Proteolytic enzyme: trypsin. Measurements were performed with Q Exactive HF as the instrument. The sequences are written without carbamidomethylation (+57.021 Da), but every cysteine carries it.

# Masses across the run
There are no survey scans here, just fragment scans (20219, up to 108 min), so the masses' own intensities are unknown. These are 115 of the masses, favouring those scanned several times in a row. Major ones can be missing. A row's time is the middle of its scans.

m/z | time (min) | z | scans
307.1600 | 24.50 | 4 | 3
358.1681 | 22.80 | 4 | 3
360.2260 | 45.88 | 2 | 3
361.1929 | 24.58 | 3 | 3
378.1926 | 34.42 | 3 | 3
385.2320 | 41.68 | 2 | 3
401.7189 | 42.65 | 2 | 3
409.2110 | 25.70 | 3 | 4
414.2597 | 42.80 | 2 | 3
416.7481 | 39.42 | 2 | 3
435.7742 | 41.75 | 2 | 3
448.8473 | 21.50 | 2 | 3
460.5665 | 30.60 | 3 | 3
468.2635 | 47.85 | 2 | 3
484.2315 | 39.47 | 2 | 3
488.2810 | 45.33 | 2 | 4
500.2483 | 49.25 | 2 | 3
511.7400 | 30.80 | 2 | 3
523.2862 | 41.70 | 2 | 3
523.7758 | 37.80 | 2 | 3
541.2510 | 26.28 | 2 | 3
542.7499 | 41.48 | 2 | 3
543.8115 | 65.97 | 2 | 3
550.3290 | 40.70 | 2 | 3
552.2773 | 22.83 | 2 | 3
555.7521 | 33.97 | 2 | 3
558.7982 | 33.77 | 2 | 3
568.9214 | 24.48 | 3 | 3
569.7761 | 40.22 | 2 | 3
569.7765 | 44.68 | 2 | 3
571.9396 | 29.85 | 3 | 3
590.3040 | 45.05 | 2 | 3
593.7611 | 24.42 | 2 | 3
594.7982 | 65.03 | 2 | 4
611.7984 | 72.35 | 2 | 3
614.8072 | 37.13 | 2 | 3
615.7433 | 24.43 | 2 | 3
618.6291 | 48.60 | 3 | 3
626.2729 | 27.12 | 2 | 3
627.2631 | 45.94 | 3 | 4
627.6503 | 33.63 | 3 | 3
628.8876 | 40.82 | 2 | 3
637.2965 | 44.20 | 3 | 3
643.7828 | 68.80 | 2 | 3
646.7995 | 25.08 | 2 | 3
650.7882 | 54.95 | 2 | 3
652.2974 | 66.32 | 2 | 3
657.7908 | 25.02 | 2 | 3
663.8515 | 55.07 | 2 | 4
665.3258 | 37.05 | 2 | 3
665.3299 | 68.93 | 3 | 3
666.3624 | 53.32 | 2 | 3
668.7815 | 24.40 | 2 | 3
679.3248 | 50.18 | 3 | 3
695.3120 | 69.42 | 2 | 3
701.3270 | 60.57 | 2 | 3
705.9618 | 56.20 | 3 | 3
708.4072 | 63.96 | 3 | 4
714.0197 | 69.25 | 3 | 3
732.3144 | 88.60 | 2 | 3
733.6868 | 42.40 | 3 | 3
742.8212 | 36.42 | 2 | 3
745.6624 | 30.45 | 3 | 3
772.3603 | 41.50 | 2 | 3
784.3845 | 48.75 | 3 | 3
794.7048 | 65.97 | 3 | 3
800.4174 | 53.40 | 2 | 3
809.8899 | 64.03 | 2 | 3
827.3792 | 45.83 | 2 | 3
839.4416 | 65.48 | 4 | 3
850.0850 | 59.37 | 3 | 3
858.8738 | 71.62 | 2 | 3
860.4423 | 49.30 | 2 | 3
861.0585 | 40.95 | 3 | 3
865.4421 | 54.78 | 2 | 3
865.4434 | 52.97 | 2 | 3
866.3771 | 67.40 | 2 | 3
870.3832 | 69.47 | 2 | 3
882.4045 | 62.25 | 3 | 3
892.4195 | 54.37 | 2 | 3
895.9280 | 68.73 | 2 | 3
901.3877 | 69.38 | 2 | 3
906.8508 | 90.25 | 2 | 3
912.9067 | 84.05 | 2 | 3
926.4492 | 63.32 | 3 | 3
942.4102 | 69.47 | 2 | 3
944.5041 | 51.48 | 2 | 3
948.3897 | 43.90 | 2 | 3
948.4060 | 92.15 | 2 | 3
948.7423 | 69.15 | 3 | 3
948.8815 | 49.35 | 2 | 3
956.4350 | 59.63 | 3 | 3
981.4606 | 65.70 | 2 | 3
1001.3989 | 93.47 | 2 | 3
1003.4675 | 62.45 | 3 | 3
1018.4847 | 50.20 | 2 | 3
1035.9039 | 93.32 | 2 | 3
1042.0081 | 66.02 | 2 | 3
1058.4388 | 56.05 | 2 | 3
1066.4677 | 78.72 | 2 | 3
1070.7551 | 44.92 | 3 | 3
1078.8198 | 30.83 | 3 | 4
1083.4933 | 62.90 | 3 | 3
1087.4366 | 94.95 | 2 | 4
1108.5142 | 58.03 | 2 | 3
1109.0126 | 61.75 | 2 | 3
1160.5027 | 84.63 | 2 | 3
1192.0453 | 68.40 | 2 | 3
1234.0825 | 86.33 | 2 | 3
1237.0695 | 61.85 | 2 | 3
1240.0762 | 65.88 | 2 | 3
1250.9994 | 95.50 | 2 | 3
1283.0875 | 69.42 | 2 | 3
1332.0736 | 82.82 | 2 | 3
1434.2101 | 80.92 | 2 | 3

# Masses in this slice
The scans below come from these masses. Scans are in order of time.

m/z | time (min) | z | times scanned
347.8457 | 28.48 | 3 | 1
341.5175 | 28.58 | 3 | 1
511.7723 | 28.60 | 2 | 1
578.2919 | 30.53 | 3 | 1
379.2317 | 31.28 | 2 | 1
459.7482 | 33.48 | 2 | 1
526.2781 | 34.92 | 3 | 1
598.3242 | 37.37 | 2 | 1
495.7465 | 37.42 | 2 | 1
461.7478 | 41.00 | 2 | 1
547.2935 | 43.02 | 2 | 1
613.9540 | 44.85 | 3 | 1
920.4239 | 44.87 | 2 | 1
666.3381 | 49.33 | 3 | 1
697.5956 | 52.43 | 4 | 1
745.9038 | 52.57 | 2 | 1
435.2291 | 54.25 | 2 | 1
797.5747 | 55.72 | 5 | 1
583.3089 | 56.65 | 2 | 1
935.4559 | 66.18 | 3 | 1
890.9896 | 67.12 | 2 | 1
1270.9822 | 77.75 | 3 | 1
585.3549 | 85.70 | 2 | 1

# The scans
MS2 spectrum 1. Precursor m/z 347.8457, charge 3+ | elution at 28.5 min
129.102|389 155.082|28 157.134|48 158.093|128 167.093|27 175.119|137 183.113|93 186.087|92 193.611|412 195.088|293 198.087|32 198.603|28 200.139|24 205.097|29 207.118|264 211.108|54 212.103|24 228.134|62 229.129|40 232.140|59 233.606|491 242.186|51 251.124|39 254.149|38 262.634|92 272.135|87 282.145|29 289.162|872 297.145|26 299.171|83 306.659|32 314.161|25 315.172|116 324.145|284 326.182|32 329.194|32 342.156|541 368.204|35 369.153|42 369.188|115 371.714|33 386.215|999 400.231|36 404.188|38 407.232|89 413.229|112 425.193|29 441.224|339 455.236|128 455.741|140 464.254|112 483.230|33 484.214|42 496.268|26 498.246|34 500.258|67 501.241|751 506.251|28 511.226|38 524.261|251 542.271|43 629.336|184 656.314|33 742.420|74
Interpreted peaks: 175.12: y1 +R, 232.14: y2 +G, 289.16: y3 +G, 386.22: y4 +P, 193.61: y4++, 500.26: y5 +N, 195.09: b2 +HG, 342.16: b3 +F, 441.22: b4 +V, 542.27: b5 +T, 656.31: b6 +N, 158.09: y1-NH3, 272.14: y3-NH3, 368.20: y4-H2O, 369.19: y4-NH3, 483.23: y5-NH3, 324.15: b3-H2O, 524.26: b5-H2O, 262.63: b5-H2O++, 167.09: a2, 314.16: a3, 413.23: a4, 155.08: int. PG, 205.10: int. GF, 212.10: int. NP
Likeliest peptide: HGFVTNPGGR
Confidence: 0.99

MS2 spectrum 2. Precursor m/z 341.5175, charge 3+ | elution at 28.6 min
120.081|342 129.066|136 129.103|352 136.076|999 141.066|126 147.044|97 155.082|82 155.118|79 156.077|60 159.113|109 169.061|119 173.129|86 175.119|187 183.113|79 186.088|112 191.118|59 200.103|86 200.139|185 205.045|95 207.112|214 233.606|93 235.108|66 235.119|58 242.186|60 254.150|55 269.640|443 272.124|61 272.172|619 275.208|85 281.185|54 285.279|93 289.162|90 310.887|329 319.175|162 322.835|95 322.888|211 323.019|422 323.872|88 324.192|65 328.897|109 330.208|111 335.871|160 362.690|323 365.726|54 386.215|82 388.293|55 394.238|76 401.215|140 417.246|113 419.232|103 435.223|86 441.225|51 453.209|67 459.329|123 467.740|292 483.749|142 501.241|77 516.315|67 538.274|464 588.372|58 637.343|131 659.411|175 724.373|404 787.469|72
Interpreted peaks: 175.12: y1 +R, 272.17: y2 +P, 401.22: y3 +E, 538.27: y4 +H, 269.64: y4++, 637.34: y5 +V, 319.18: y5++, 724.37: y6 +S, 362.69: y6++, 419.23: y7++ +I, 186.09: b2 +AN, 467.74: y8-NH3++, 169.06: b2-NH3, 453.21: int. SVHE
Likeliest peptide: ANISVHEPR
Confidence: 0.99

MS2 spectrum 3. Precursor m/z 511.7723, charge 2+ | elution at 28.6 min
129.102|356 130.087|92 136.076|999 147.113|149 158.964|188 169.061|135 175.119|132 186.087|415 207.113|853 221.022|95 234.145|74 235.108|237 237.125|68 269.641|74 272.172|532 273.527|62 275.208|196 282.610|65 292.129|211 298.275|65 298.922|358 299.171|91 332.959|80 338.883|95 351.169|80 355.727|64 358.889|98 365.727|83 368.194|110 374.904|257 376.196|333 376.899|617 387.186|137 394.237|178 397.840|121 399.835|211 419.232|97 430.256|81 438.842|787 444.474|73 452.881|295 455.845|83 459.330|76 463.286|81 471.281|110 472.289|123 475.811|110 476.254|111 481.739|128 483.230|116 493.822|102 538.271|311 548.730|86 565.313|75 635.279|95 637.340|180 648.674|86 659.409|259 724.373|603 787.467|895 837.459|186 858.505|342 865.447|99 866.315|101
Same neutral mass as scan 2, in a different charge state and at about the same time. Shared peaks include that scan's b2, y1, y2, y4, y4++, y5, y6 and y7++.
Interpreted peaks: 175.12: y1 +R, 272.17: y2 +P, 538.27: y4 +HE, 269.64: y4++, 637.34: y5 +V, 724.37: y6 +S, 837.46: y7 +I, 419.23: y7++, 476.25: y8++ +N, 186.09: b2 +AN, 299.17: b3 +I, 169.06: b2-NH3, 368.19: b4-H2O
Likeliest peptide: ANISVHEPR
Confidence: 0.99

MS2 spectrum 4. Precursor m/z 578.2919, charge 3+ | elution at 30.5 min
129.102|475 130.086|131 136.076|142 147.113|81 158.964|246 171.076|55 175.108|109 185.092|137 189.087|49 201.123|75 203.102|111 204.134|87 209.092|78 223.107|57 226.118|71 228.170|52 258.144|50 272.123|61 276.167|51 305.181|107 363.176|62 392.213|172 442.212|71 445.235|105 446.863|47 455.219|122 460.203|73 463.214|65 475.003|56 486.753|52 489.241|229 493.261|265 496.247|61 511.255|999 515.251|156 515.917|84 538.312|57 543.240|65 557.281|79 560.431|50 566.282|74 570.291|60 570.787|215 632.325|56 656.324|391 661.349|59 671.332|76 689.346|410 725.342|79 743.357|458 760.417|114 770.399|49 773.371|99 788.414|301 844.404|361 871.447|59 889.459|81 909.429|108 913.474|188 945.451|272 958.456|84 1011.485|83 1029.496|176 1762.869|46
Interpreted peaks: 147.11: y1 +K, 204.13: y2 +G, 305.18: y3 +T, 392.21: y4 +S, 493.26: y5 +T, 656.32: y6 +Y, 743.36: y7 +S, 844.40: y8 +T, 945.45: y9 +T, 228.17: b2 +KV, 632.33: b6, 689.35: b7 +G, 788.41: b8 +V, 889.46: b9 +T, 445.24: b9++, 671.33: b13++, 129.10: y1-H2O, 130.09: y1-NH3, 725.34: y7-H2O, 363.18: y7-H2O++, 770.40: b8-H2O, 871.45: b9-H2O, 486.75: b10-H2O++, 661.35: a7, 760.42: a8, 171.08: int. TS-H2O, 175.11: int. TT-CO, 185.09: int. TT-H2O, 189.09: int. TS, 201.12: int. VT, 203.10: int. TT, 258.14: int. GVT, 272.12: int. DGV, 136.08: Imm-Y
Likeliest peptide: KVTTSDGVTTSYTSTGK
Confidence: 0.99

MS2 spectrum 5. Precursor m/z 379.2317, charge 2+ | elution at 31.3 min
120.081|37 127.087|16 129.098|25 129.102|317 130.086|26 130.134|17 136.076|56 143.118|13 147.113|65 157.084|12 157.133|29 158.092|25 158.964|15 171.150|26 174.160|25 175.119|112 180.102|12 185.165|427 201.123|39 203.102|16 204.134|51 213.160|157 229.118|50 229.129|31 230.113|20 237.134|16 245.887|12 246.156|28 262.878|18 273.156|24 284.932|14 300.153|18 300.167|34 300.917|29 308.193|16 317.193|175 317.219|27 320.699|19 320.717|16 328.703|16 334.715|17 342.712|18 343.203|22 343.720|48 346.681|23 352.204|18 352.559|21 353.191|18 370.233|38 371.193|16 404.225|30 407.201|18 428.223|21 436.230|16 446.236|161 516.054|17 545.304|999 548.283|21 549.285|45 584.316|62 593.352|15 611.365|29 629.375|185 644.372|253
Interpreted peaks: 175.12: y1 +R, 246.16: y2 +A, 317.19: y3 +A, 446.24: y4 +E, 545.30: y5 +V, 273.16: y5++, 644.37: y6 +V, 213.16: b2 +IV, 158.09: y1-NH3, 229.13: y2-NH3, 300.17: y3-NH3, 428.22: y4-H2O, 185.17: a2, 201.12: int. VE-CO, 229.12: int. VE, 300.15: int. VEA, 371.19: int. VEAA
Likeliest peptide: IVVEAAR
Confidence: 0.99

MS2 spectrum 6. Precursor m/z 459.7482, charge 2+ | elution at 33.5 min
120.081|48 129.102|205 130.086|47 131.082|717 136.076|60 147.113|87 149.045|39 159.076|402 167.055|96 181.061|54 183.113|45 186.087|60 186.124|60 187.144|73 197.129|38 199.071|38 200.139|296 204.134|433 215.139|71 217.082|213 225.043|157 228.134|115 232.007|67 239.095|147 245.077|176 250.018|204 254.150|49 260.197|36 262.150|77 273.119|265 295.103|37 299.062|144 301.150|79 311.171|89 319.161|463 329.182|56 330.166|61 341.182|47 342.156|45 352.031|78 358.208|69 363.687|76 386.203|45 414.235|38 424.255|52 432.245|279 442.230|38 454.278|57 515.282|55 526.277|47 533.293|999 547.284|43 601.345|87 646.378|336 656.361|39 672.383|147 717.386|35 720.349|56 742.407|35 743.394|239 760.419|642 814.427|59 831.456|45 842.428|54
Interpreted peaks: 147.11: y1 +K, 204.13: y2 +G, 319.16: y3 +D, 432.25: y4 +I, 533.29: y5 +T, 646.38: y6 +I, 760.42: y7 +N, 831.46: y8 +A, 159.08: b2 +SA, 273.12: b3 +N, 386.20: b4 +I, 129.10: y1-H2O, 130.09: y1-NH3, 186.12: y2-H2O, 301.15: y3-H2O, 414.24: y4-H2O, 515.28: y5-H2O, 742.41: y7-H2O, 743.39: y7-NH3, 814.43: y8-NH3, 131.08: a2, 358.21: a4, 186.09: int. AN, 187.14: int. IT-CO, 197.13: int. IT-H2O, 200.14: int. NI-CO, 215.14: int. IT, 228.13: int. NI, 311.17: int. NIT-H2O, 329.18: int. NIT, 330.17: int. TID
Likeliest peptide: SANITIDGK
Confidence: 0.99

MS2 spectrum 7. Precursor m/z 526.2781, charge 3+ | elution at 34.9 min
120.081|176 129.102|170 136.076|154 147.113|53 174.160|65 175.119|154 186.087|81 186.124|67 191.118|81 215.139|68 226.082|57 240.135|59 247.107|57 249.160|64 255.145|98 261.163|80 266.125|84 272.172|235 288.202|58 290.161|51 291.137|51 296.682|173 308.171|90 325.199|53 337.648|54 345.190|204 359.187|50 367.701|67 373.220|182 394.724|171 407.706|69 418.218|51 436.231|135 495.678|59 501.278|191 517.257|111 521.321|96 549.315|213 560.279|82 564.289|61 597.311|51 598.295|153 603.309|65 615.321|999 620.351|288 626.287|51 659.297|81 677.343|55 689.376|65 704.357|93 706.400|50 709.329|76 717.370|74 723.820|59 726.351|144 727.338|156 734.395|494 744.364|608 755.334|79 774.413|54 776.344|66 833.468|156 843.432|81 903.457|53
Interpreted peaks: 175.12: y1 +R, 272.17: y2 +P, 373.22: y3 +T, 501.28: y4 +Q, 615.32: y5 +N, 744.36: y6 +E, 843.43: y7 +V, 308.17: b3 +GIH, 436.23: b4 +Q, 549.32: b5 +L, 620.35: b6 +A, 734.40: b7 +N, 367.70: b7++, 833.47: b8 +V, 255.15: y2-NH3, 597.31: y5-H2O, 598.30: y5-NH3, 726.35: y6-H2O, 727.34: y6-NH3, 290.16: b3-H2O, 418.22: b4-H2O, 717.37: b7-NH3, 359.19: b7-NH3++, 521.32: a5, 706.40: a7, 186.09: int. AN, 266.13: int. HQ
Likeliest peptide: GIHQLANVENQTPR
Confidence: 0.99

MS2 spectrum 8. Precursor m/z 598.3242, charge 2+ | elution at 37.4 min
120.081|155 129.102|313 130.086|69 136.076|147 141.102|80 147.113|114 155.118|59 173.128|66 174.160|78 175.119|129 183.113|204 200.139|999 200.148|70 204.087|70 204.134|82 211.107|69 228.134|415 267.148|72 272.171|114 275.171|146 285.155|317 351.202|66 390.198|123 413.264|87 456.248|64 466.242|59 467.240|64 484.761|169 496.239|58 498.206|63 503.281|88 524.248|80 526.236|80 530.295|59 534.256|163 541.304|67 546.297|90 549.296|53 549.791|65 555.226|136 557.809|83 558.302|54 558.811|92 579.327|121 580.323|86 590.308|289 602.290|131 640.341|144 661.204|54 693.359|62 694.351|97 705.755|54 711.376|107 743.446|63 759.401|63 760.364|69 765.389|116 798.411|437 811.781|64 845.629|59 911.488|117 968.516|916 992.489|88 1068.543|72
Interpreted peaks: 147.11: y1 +K, 204.13: y2 +G, 275.17: y3 +A, 390.20: y4 +D, 503.28: y5 +I, 640.34: y6 +H, 711.38: y7 +A, 798.41: y8 +S, 911.49: y9 +I, 456.25: y9++, 968.52: y10 +G, 484.76: y10++, 541.30: y11++ +I, 228.13: b2 +NI, 285.16: b3 +G, 129.10: y1-H2O, 130.09: y1-NH3, 694.35: y7-NH3, 211.11: b2-NH3, 267.15: b3-H2O, 200.14: a2
Likeliest peptide: NIGISAHIDAGK
Confidence: 0.99

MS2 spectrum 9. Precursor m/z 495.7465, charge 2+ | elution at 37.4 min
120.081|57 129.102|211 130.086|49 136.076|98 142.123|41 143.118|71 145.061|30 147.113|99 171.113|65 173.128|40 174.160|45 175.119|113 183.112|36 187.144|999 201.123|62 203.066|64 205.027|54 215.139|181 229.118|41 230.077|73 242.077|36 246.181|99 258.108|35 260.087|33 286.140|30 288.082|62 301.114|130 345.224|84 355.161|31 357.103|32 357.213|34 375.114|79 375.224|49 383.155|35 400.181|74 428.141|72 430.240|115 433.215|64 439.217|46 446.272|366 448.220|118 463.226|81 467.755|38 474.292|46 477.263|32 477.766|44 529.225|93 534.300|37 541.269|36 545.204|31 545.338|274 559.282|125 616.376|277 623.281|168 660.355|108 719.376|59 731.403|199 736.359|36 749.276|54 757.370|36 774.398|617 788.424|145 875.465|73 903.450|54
Interpreted peaks: 147.11: y1 +K, 246.18: y2 +V, 788.42: y7, 875.47: y8 +S, 203.07: b2 +DS, 129.10: y1-H2O, 130.09: y1-NH3, 428.14: b4-NH3
Likeliest peptide: DSQNGKDVK
Confidence: 0.75
Probably co-isolated: TLNDAVEVK (2+), giving 215.14: b2, 375.22: y3, 474.29: y4, 660.36: y6, 774.40: y7

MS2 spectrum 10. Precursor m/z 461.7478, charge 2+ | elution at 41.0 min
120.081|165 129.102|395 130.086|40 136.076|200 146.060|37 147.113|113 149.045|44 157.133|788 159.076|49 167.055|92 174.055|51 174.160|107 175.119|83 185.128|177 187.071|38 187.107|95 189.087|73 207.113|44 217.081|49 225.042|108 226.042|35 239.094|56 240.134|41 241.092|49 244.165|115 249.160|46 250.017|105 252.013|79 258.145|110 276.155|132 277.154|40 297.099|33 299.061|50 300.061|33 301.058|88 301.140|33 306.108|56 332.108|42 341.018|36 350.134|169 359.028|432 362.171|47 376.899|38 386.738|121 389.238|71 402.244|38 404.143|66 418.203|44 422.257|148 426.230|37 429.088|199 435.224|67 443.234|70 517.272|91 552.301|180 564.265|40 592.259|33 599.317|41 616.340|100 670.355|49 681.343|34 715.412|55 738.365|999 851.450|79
Interpreted peaks: 147.11: y1 +K, 276.16: y2 +E, 389.24: y3 +L, 552.30: y4 +Y, 681.34: y5 +E, 738.37: y6 +G, 851.45: y7 +L, 426.23: y7++, 185.13: b2 +AL, 129.10: y1-H2O, 130.09: y1-NH3, 258.15: y2-H2O, 157.13: a2, 159.08: int. GE-CO, 187.07: int. GE, 249.16: int. YL-CO, 277.15: int. YL, 350.13: int. GEY, 136.08: Imm-Y
Likeliest peptide: ALGEYLEK
Confidence: 0.99

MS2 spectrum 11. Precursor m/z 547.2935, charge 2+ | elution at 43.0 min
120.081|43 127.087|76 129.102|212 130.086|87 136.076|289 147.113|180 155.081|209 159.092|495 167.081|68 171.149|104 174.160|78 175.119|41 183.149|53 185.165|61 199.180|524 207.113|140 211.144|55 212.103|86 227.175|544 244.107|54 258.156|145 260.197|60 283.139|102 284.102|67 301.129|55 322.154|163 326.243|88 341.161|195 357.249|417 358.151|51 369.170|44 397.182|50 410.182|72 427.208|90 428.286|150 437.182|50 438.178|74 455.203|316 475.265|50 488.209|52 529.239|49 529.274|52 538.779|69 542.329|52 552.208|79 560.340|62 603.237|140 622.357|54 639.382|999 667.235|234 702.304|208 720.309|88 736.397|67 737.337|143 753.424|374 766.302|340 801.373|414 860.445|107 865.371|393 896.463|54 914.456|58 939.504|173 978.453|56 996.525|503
Interpreted peaks: 147.11: y1 +K, 260.20: y2 +L, 357.25: y3 +P, 428.29: y4 +A, 542.33: y5 +N, 639.38: y6 +P, 753.42: y7 +N, 939.50: y8 +W, 996.53: y9 +G, 155.08: b2 +PG, 341.16: b3 +W, 455.20: b4 +N, 737.34: b7 +PNA, 129.10: y1-H2O, 130.09: y1-NH3, 622.36: y6-NH3, 736.40: y7-NH3, 438.18: b4-NH3, 720.31: b7-NH3, 127.09: a2, 427.21: a4, 538.78: p-NH3++, 183.15: int. PL-CO, 211.14: int. PL, 212.10: int. NP, 244.11: int. GW, 283.14: int. PNA, 301.13: int. WN, 358.15: int. GWN, 397.18: int. NPNA, 159.09: Imm-W
Likeliest peptide: PGWNPNAPLK
Confidence: 0.99

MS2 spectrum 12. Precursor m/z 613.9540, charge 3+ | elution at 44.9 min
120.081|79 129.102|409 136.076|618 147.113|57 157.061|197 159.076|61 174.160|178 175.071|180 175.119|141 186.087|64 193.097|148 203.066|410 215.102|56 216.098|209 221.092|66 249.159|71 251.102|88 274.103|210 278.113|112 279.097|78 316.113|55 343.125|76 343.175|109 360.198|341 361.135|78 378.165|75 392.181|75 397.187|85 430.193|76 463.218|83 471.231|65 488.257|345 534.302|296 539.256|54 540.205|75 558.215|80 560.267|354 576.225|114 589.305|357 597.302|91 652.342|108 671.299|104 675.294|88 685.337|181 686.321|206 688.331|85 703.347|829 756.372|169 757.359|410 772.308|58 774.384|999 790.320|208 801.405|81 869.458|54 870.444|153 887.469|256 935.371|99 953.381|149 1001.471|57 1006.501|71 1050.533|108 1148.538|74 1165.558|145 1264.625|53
Interpreted peaks: 175.12: y1 +R, 360.20: y3 +GQ, 488.26: y4 +Q, 589.31: y5 +T, 703.35: y6 +N, 774.38: y7 +A, 887.47: y8 +L, 1050.53: y9 +Y, 1165.56: y10 +D, 1264.63: y11 +V, 203.07: b2 +SD, 274.10: b3 +A, 361.14: b4 +S, 576.23: b6 +SQ, 675.29: b7 +V, 790.32: b8 +D, 953.38: b9 +Y, 343.18: y3-NH3, 471.23: y4-NH3, 685.34: y6-H2O, 686.32: y6-NH3, 756.37: y7-H2O, 757.36: y7-NH3, 869.46: y8-H2O, 870.44: y8-NH3, 1148.54: y10-NH3, 688.33: y12-NH3++, 343.13: b4-H2O, 558.22: b6-H2O, 772.31: b8-H2O, 935.37: b9-H2O, 175.07: a2, 159.08: int. AS, 186.09: int. AN, 215.10: int. VD, 216.10: int. SQ, 251.10: int. DY-CO, 279.10: int. DY, 378.17: int. VDY, 392.18: int. DYL, 430.19: int. SQVD, 463.22: int. DYLA, 136.08: Imm-Y
Likeliest peptide: SDASSQVDYLANTQGQR
Confidence: 0.99

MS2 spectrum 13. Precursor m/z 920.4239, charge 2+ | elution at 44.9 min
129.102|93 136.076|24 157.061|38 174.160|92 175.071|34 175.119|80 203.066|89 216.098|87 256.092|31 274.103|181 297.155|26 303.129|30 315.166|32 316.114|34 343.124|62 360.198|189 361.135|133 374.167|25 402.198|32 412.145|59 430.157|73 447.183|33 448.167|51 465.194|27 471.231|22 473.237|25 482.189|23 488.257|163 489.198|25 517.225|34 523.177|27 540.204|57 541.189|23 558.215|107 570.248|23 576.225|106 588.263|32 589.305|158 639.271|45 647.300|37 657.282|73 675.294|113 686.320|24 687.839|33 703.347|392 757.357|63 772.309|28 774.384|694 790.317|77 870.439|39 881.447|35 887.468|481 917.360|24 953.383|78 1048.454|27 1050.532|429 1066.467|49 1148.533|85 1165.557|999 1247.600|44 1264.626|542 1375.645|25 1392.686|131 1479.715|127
The same neutral mass as scan 12, in a different charge state and at about the same time. Shared peaks include that scan's y4, y5, y6, y7, y8, y9, y10 and y11.
Interpreted peaks: 175.12: y1 +R, 360.20: y3 +GQ, 488.26: y4 +Q, 589.31: y5 +T, 703.35: y6 +N, 774.38: y7 +A, 887.47: y8 +L, 1050.53: y9 +Y, 1165.56: y10 +D, 1264.63: y11 +V, 1392.69: y12 +Q, 1479.72: y13 +S, 203.07: b2 +SD, 274.10: b3 +A, 361.14: b4 +S, 448.17: b5 +S, 576.23: b6 +Q, 675.29: b7 +V, 790.32: b8 +D, 953.38: b9 +Y, 1066.47: b10 +L, 471.23: y4-NH3, 686.32: y6-NH3, 757.36: y7-NH3, 870.44: y8-NH3, 1148.53: y10-NH3, 1247.60: y11-NH3, 687.84: y12-H2O++, 256.09: b3-H2O, 343.12: b4-H2O, 430.16: b5-H2O, 558.22: b6-H2O, 657.28: b7-H2O, 772.31: b8-H2O, 1048.45: b10-H2O, 175.07: a2, 647.30: a7, 216.10: int. SQ, 297.16: int. SQV-H2O, 303.13: int. SSQ, 315.17: int. SQV, 374.17: int. ASSQ, 402.20: int. SSQV, 136.08: Imm-Y
Likeliest peptide: SDASSQVDYLANTQGQR
Confidence: 0.99

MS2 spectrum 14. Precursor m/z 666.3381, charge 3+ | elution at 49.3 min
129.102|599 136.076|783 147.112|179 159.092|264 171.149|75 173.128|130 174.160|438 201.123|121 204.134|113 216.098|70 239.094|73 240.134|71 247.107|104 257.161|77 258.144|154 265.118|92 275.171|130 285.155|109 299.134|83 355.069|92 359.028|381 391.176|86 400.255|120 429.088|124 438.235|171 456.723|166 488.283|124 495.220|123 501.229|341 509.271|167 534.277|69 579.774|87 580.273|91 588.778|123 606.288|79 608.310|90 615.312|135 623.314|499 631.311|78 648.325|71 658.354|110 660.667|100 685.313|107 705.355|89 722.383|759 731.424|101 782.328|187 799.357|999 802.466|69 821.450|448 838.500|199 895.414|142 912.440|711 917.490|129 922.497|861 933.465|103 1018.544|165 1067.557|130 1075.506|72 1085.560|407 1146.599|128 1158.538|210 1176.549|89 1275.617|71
Interpreted peaks: 147.11: y1 +K, 275.17: y2 +Q, 438.24: y3 +Y, 509.27: y4 +A, 623.31: y5 +N, 722.38: y6 +V, 821.45: y7 +V, 922.50: y8 +T, 1085.56: y9 +Y, 258.14: b2 +KE, 501.23: b4 +QD, 685.31: b6 +PS, 799.36: b7 +N, 912.44: b8 +I, 456.72: b8++, 1075.51: b9 +Y, 1176.55: b10 +T, 588.78: b10++, 1275.62: b11 +V, 129.10: y1-H2O, 257.16: y2-H2O, 606.29: y5-NH3, 705.36: y6-NH3, 1067.56: y9-H2O, 534.28: y9-H2O++, 240.13: b2-H2O, 580.27: b5-H2O, 782.33: b7-NH3, 391.18: b7-H2O++, 895.41: b8-NH3, 1158.54: b10-H2O, 579.77: b10-H2O++, 660.67: p-NH3+++, 173.13: int. TV-CO, 201.12: int. TV, 247.11: int. YT-H2O, 265.12: int. YT, 285.16: int. VNA, 299.13: int. PSN, 136.08: Imm-Y
Likeliest peptide: KEQDPSNIYTVVNAYQK
Confidence: 0.99
Probably co-isolated: DLEHPIEVPVGK (2+), giving 204.13: y2, 400.26: y4, 495.22: b4, 838.50: y8, 933.47: b8

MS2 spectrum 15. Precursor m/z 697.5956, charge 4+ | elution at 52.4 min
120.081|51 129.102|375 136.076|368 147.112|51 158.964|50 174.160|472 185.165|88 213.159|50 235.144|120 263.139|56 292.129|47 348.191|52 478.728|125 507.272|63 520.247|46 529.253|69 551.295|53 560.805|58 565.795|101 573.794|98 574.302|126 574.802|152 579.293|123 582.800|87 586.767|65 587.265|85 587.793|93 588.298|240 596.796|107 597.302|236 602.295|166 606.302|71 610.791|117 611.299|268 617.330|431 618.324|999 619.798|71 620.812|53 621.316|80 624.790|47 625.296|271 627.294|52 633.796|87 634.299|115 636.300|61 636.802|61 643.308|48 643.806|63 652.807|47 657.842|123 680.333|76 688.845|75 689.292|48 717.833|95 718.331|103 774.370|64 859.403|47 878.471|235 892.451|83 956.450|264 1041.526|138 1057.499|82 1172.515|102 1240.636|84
Interpreted peaks: 147.11: y1 +K, 689.29: y5, 859.40: y7 +GL, 956.45: y8 +P, 478.73: y8++, 1057.50: y9 +T, 529.25: y9++, 1172.52: y10 +D, 586.77: y10++, 636.30: y11++ +V, 717.83: y12++ +Y, 774.37: y13++ +I, 213.16: b2 +IV, 878.47: b9, 1041.53: b10 +Y, 1240.64: b12 +QA, 620.81: b12++, 129.10: y1-H2O, 625.30: y5-CH4SO, 892.45: y8-CH4SO, 520.25: y9-H2O++, 627.29: y11-H2O++, 185.17: a2, 292.13: int. GAY, 348.19: int. AIY, 136.08: Imm-Y, 587.27: y10++ 13C, 621.32: b12++ 13C, 636.80: y11++ 13C, 718.33: y12++ 13C
Likeliest peptide: IVGIHTEGAYQAIYVDTPGLHM(ox)EEK
Confidence: 0.99

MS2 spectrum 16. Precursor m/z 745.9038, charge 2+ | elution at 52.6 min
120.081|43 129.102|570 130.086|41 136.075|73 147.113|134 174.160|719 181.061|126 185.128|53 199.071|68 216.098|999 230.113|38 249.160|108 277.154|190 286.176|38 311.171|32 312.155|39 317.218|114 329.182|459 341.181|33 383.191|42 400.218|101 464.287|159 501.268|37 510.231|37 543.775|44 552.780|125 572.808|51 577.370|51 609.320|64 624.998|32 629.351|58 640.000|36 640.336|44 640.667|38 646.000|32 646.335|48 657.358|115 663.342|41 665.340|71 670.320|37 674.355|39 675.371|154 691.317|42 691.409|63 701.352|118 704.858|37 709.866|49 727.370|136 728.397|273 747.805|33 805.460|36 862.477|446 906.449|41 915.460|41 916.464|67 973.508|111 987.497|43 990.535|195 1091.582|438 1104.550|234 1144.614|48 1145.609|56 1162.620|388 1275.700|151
Interpreted peaks: 147.11: y1 +K, 317.22: y3 +GI, 464.29: y4 +F, 577.37: y5 +L, 691.41: y6 +N, 805.46: y7 +N, 862.48: y8 +G, 990.54: y9 +Q, 1091.58: y10 +T, 1162.62: y11 +A, 1275.70: y12 +L, 216.10: b2 +SQ, 329.18: b3 +L, 400.22: b4 +A, 501.27: b5 +T, 129.10: y1-H2O, 130.09: y1-NH3, 973.51: y9-NH3, 1144.61: y11-H2O, 572.81: y11-H2O++, 629.35: y12-H2O++, 199.07: b2-NH3, 311.17: b3-H2O, 312.16: b3-NH3, 383.19: b4-NH3, 185.13: int. LA, 230.11: int. TQ, 286.18: int. LAT, 120.08: Imm-F, 1145.61: y11-H2O 13C
Likeliest peptide: SQLATQGNNLFGIK
Confidence: 0.99

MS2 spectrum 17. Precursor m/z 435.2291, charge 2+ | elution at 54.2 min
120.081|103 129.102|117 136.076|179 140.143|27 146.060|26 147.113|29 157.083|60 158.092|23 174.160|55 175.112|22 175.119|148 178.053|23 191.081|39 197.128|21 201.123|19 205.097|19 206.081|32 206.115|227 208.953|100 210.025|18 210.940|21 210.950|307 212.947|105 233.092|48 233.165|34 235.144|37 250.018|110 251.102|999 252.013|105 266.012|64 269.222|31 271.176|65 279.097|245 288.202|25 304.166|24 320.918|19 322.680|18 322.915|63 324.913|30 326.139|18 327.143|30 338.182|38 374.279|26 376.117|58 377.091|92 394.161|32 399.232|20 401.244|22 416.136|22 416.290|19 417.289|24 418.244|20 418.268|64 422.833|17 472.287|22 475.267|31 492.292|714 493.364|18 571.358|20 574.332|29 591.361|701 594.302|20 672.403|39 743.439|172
Interpreted peaks: 175.12: y1 +R, 288.20: y2 +I, 492.29: y4 +GF, 591.36: y5 +V, 279.10: b2 +DY, 158.09: y1-NH3, 271.18: y2-NH3, 418.24: y3-NH3, 475.27: y4-NH3, 574.33: y5-NH3, 251.10: a2, 205.10: int. GF, 304.17: int. VGF, 120.08: Imm-F, 136.08: Imm-Y
Likeliest peptide: DYVGFIR
Confidence: 0.65

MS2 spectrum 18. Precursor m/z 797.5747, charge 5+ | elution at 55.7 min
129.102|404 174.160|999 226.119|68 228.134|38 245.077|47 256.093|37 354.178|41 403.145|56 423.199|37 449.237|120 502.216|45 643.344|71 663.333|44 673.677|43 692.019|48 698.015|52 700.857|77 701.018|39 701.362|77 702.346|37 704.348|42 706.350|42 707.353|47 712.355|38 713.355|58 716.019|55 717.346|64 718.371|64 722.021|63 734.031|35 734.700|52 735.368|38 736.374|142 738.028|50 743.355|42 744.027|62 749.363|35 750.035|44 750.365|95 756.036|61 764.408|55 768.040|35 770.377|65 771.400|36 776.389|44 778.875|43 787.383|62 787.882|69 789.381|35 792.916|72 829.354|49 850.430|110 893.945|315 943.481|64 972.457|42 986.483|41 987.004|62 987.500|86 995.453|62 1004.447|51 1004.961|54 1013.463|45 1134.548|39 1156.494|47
Interpreted peaks: 449.24: y3 +HHR, 663.33: y5 +VD, 986.48: y8 +SHV, 643.34: y11++ +VTV, 700.86: y12++ +D, 736.37: y13++ +A, 792.92: y14++ +I, 850.43: y15++ +D, 893.95: y16++ +S, 943.48: y17++ +V, 987.00: y18++ +S, 701.02: y19+++ +Q, 403.15: b4, 502.22: b5 +V, 829.35: b15++, 256.09: b3-H2O, 354.18: int. PQQ, 701.36: y12++ 13C, 987.50: y18++ 13C
Likeliest peptide: ASDEVDSVM(ox)LVDHNEPQQSVSDIADVTVSHVVDHHR at M+1
Confidence: 0.80

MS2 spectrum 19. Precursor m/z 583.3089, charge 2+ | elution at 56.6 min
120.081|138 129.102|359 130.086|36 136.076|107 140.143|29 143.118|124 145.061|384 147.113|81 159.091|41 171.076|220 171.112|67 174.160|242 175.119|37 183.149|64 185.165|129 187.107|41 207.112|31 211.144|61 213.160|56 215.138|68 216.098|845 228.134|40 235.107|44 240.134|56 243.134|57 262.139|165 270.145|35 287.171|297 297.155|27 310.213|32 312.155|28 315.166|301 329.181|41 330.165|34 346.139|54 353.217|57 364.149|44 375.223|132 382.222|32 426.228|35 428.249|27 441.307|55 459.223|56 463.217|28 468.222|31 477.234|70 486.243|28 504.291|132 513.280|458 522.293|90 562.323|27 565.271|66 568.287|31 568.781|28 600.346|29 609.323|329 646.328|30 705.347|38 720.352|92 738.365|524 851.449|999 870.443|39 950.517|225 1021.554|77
Interpreted peaks: 147.11: y1 +K, 262.14: y2 +D, 375.22: y3 +L, 522.29: y4 +F, 609.32: y5 +S, 738.37: y6 +E, 851.45: y7 +I, 426.23: y7++, 950.52: y8 +V, 1021.55: y9 +A, 145.06: b2 +SG, 216.10: b3 +A, 315.17: b4 +V, 428.25: b5 +I, 129.10: y1-H2O, 130.09: y1-NH3, 720.35: y6-H2O, 297.16: b4-H2O, 287.17: a4, 143.12: int. AV-CO, 171.11: int. AV, 185.17: int. VI-CO, 207.11: int. SF-CO, 213.16: int. VI, 215.14: int. IE-CO, 228.13: int. GAV, 235.11: int. SF, 243.13: int. IE, 312.16: int. IES-H2O, 330.17: int. IES, 346.14: int. ESF-H2O, 364.15: int. ESF, 463.22: int. SFLD, 477.23: int. IESF, 120.08: Imm-F
Likeliest peptide: SGAVIESFLDK
Confidence: 0.99

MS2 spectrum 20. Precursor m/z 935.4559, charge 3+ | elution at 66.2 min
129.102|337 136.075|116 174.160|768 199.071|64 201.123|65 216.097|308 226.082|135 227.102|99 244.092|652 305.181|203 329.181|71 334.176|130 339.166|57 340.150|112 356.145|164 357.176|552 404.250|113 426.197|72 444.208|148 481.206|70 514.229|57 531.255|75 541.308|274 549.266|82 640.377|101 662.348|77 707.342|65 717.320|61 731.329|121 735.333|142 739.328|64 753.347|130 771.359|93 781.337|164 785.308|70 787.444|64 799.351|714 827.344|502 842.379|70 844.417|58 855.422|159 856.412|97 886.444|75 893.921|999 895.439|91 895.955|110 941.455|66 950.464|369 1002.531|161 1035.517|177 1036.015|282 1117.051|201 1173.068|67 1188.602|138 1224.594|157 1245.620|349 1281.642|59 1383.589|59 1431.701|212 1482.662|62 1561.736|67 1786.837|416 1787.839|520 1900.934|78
Interpreted peaks: 305.18: y3 +SAK, 404.25: y4 +V, 541.31: y5 +H, 640.38: y6 +V, 787.44: y7 +F, 1002.53: y9 +SQ, 1188.60: y11 +GE, 1245.62: y12 +G, 1431.70: y13 +W, 1786.84: y16 +PEE, 893.92: y16++, 950.46: y17++ +L, 1035.52: y19++ +GI, 1117.05: y20++ +Y, 1224.59: y22++ +SQ, 244.09: b2 +NE, 357.18: b3 +L, 444.21: b4 +S, 735.33: b6 +QY, 129.10: y1-H2O, 201.12: y2-NH3, 707.34: y13-H2O++, 941.46: y17-H2O++, 226.08: b2-H2O, 339.17: b3-H2O, 340.15: b3-NH3, 426.20: b4-H2O, 717.32: b6-H2O, 216.10: a2, 329.18: a3, 227.10: int. PE, 334.18: int. YGI, 356.15: int. PEE, 136.08: Imm-Y, 1036.02: y19++ 13C, 1787.84: y16 13C
Likeliest peptide: NELSQYGILPEEWGGESQFVHVSAK
Confidence: 0.99

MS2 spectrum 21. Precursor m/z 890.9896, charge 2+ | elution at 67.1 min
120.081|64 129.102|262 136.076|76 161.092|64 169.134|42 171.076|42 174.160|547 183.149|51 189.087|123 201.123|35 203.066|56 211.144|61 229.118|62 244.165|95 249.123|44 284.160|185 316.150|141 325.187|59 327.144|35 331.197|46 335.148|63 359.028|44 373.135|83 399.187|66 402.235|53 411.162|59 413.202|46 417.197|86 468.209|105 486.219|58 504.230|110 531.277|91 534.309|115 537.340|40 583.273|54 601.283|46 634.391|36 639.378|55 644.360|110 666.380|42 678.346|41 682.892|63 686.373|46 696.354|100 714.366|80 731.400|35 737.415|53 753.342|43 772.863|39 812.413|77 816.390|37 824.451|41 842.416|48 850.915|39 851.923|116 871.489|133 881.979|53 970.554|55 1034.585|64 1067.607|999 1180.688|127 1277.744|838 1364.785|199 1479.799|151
Interpreted peaks: 244.17: y2 +PK, 331.20: y3 +S, 402.24: y4 +A, 531.28: y5 +E, 644.36: y6 +L, 871.49: y8 +QV, 970.55: y9 +V, 1067.61: y10 +P, 534.31: y10++, 1180.69: y11 +L, 1277.74: y12 +P, 639.38: y12++, 1364.79: y13 +S, 682.89: y13++, 1479.80: y14 +D, 189.09: b2 +TS, 417.20: b4 +LD, 504.23: b5 +S, 601.28: b6 +P, 714.37: b7 +L, 129.10: y1-H2O, 731.40: y14-H2O++, 171.08: b2-H2O, 284.16: b3-H2O, 399.19: b4-H2O, 486.22: b5-H2O, 583.27: b6-H2O, 696.35: b7-H2O, 161.09: a2, 686.37: a7, 881.98: p-H2O++, 183.15: int. PL-CO, 201.12: int. SL, 203.07: int. DS, 211.14: int. PL, 229.12: int. LD, 316.15: int. SLD, 325.19: int. PVQ, 413.20: int. LDSP, 537.34: int. PVQVL, 634.39: int. PLPVQV, 666.38: int. PVQVLE
Likeliest peptide: TSLDSPLPVQVLEASPK
Confidence: 0.99

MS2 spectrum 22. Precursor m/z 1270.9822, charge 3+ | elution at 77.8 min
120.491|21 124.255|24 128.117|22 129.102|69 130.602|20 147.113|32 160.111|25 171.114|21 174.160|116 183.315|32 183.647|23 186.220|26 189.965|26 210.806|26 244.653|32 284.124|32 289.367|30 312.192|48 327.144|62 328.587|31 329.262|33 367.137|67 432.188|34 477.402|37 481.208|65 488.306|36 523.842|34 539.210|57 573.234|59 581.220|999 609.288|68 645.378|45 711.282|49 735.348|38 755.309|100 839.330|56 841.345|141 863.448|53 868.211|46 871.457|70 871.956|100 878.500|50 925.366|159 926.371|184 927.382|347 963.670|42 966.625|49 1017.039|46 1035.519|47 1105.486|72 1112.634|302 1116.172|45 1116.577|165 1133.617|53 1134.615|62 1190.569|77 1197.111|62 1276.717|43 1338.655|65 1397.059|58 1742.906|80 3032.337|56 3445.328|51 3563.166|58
Interpreted peaks: 147.11: y1 +K, 130.60: y2++ +I, 488.31: y4 +DL, 244.65: y4++, 1112.63: y11, 871.46: y17++, 1197.11: y23++, 1338.66: y26++ +PGE, 878.50: b8, 1133.62: b11 +PGT, 129.10: y1-H2O, 1116.58: b11-NH3, 871.96: y17++ 13C, 1134.62: b11 13C
Likeliest peptide: LLPLTPENPGTPGEPIDPDNPNGPTYPAGTAVQDLIK at M+2
Confidence: 0.55

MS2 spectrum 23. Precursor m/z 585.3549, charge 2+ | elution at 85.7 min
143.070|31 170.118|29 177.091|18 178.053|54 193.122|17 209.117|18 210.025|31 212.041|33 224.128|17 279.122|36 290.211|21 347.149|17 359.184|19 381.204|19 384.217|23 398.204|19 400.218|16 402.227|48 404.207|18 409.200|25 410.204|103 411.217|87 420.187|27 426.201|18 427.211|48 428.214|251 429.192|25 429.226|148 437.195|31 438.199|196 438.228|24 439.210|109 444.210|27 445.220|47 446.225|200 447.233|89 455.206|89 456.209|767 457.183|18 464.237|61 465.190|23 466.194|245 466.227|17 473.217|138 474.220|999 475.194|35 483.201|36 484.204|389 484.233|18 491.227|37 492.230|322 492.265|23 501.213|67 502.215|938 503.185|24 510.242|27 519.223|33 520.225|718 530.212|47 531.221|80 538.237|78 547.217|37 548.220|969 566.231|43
Interpreted peaks: -
Likeliest peptide: unidentified

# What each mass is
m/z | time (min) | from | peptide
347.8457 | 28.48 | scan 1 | HGFVTNPGGR
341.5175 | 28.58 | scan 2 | ANISVHEPR
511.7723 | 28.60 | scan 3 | ANISVHEPR
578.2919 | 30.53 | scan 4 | KVTTSDGVTTSYTSTGK
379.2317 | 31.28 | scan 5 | IVVEAAR
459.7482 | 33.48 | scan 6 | SANITIDGK
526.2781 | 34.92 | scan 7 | GIHQLANVENQTPR
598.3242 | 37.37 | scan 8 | NIGISAHIDAGK
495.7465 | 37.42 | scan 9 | DSQNGKDVK (uncertain)
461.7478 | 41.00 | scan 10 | ALGEYLEK
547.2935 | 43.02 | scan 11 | PGWNPNAPLK
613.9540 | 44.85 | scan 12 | SDASSQVDYLANTQGQR
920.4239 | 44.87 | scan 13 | SDASSQVDYLANTQGQR
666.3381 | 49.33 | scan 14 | KEQDPSNIYTVVNAYQK
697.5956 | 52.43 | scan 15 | IVGIHTEGAYQAIYVDTPGLHM(ox)EEK
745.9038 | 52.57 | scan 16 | SQLATQGNNLFGIK
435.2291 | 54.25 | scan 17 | DYVGFIR (uncertain)
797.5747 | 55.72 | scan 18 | ASDEVDSVM(ox)LVDHNEPQQSVSDIADVTVSHVVDHHR at M+1 (uncertain)
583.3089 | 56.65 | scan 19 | SGAVIESFLDK
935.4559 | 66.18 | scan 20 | NELSQYGILPEEWGGESQFVHVSAK
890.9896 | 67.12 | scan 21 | TSLDSPLPVQVLEASPK
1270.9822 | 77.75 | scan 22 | LLPLTPENPGTPGEPIDPDNPNGPTYPAGTAVQDLIK at M+2 (uncertain)
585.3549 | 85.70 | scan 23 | unknown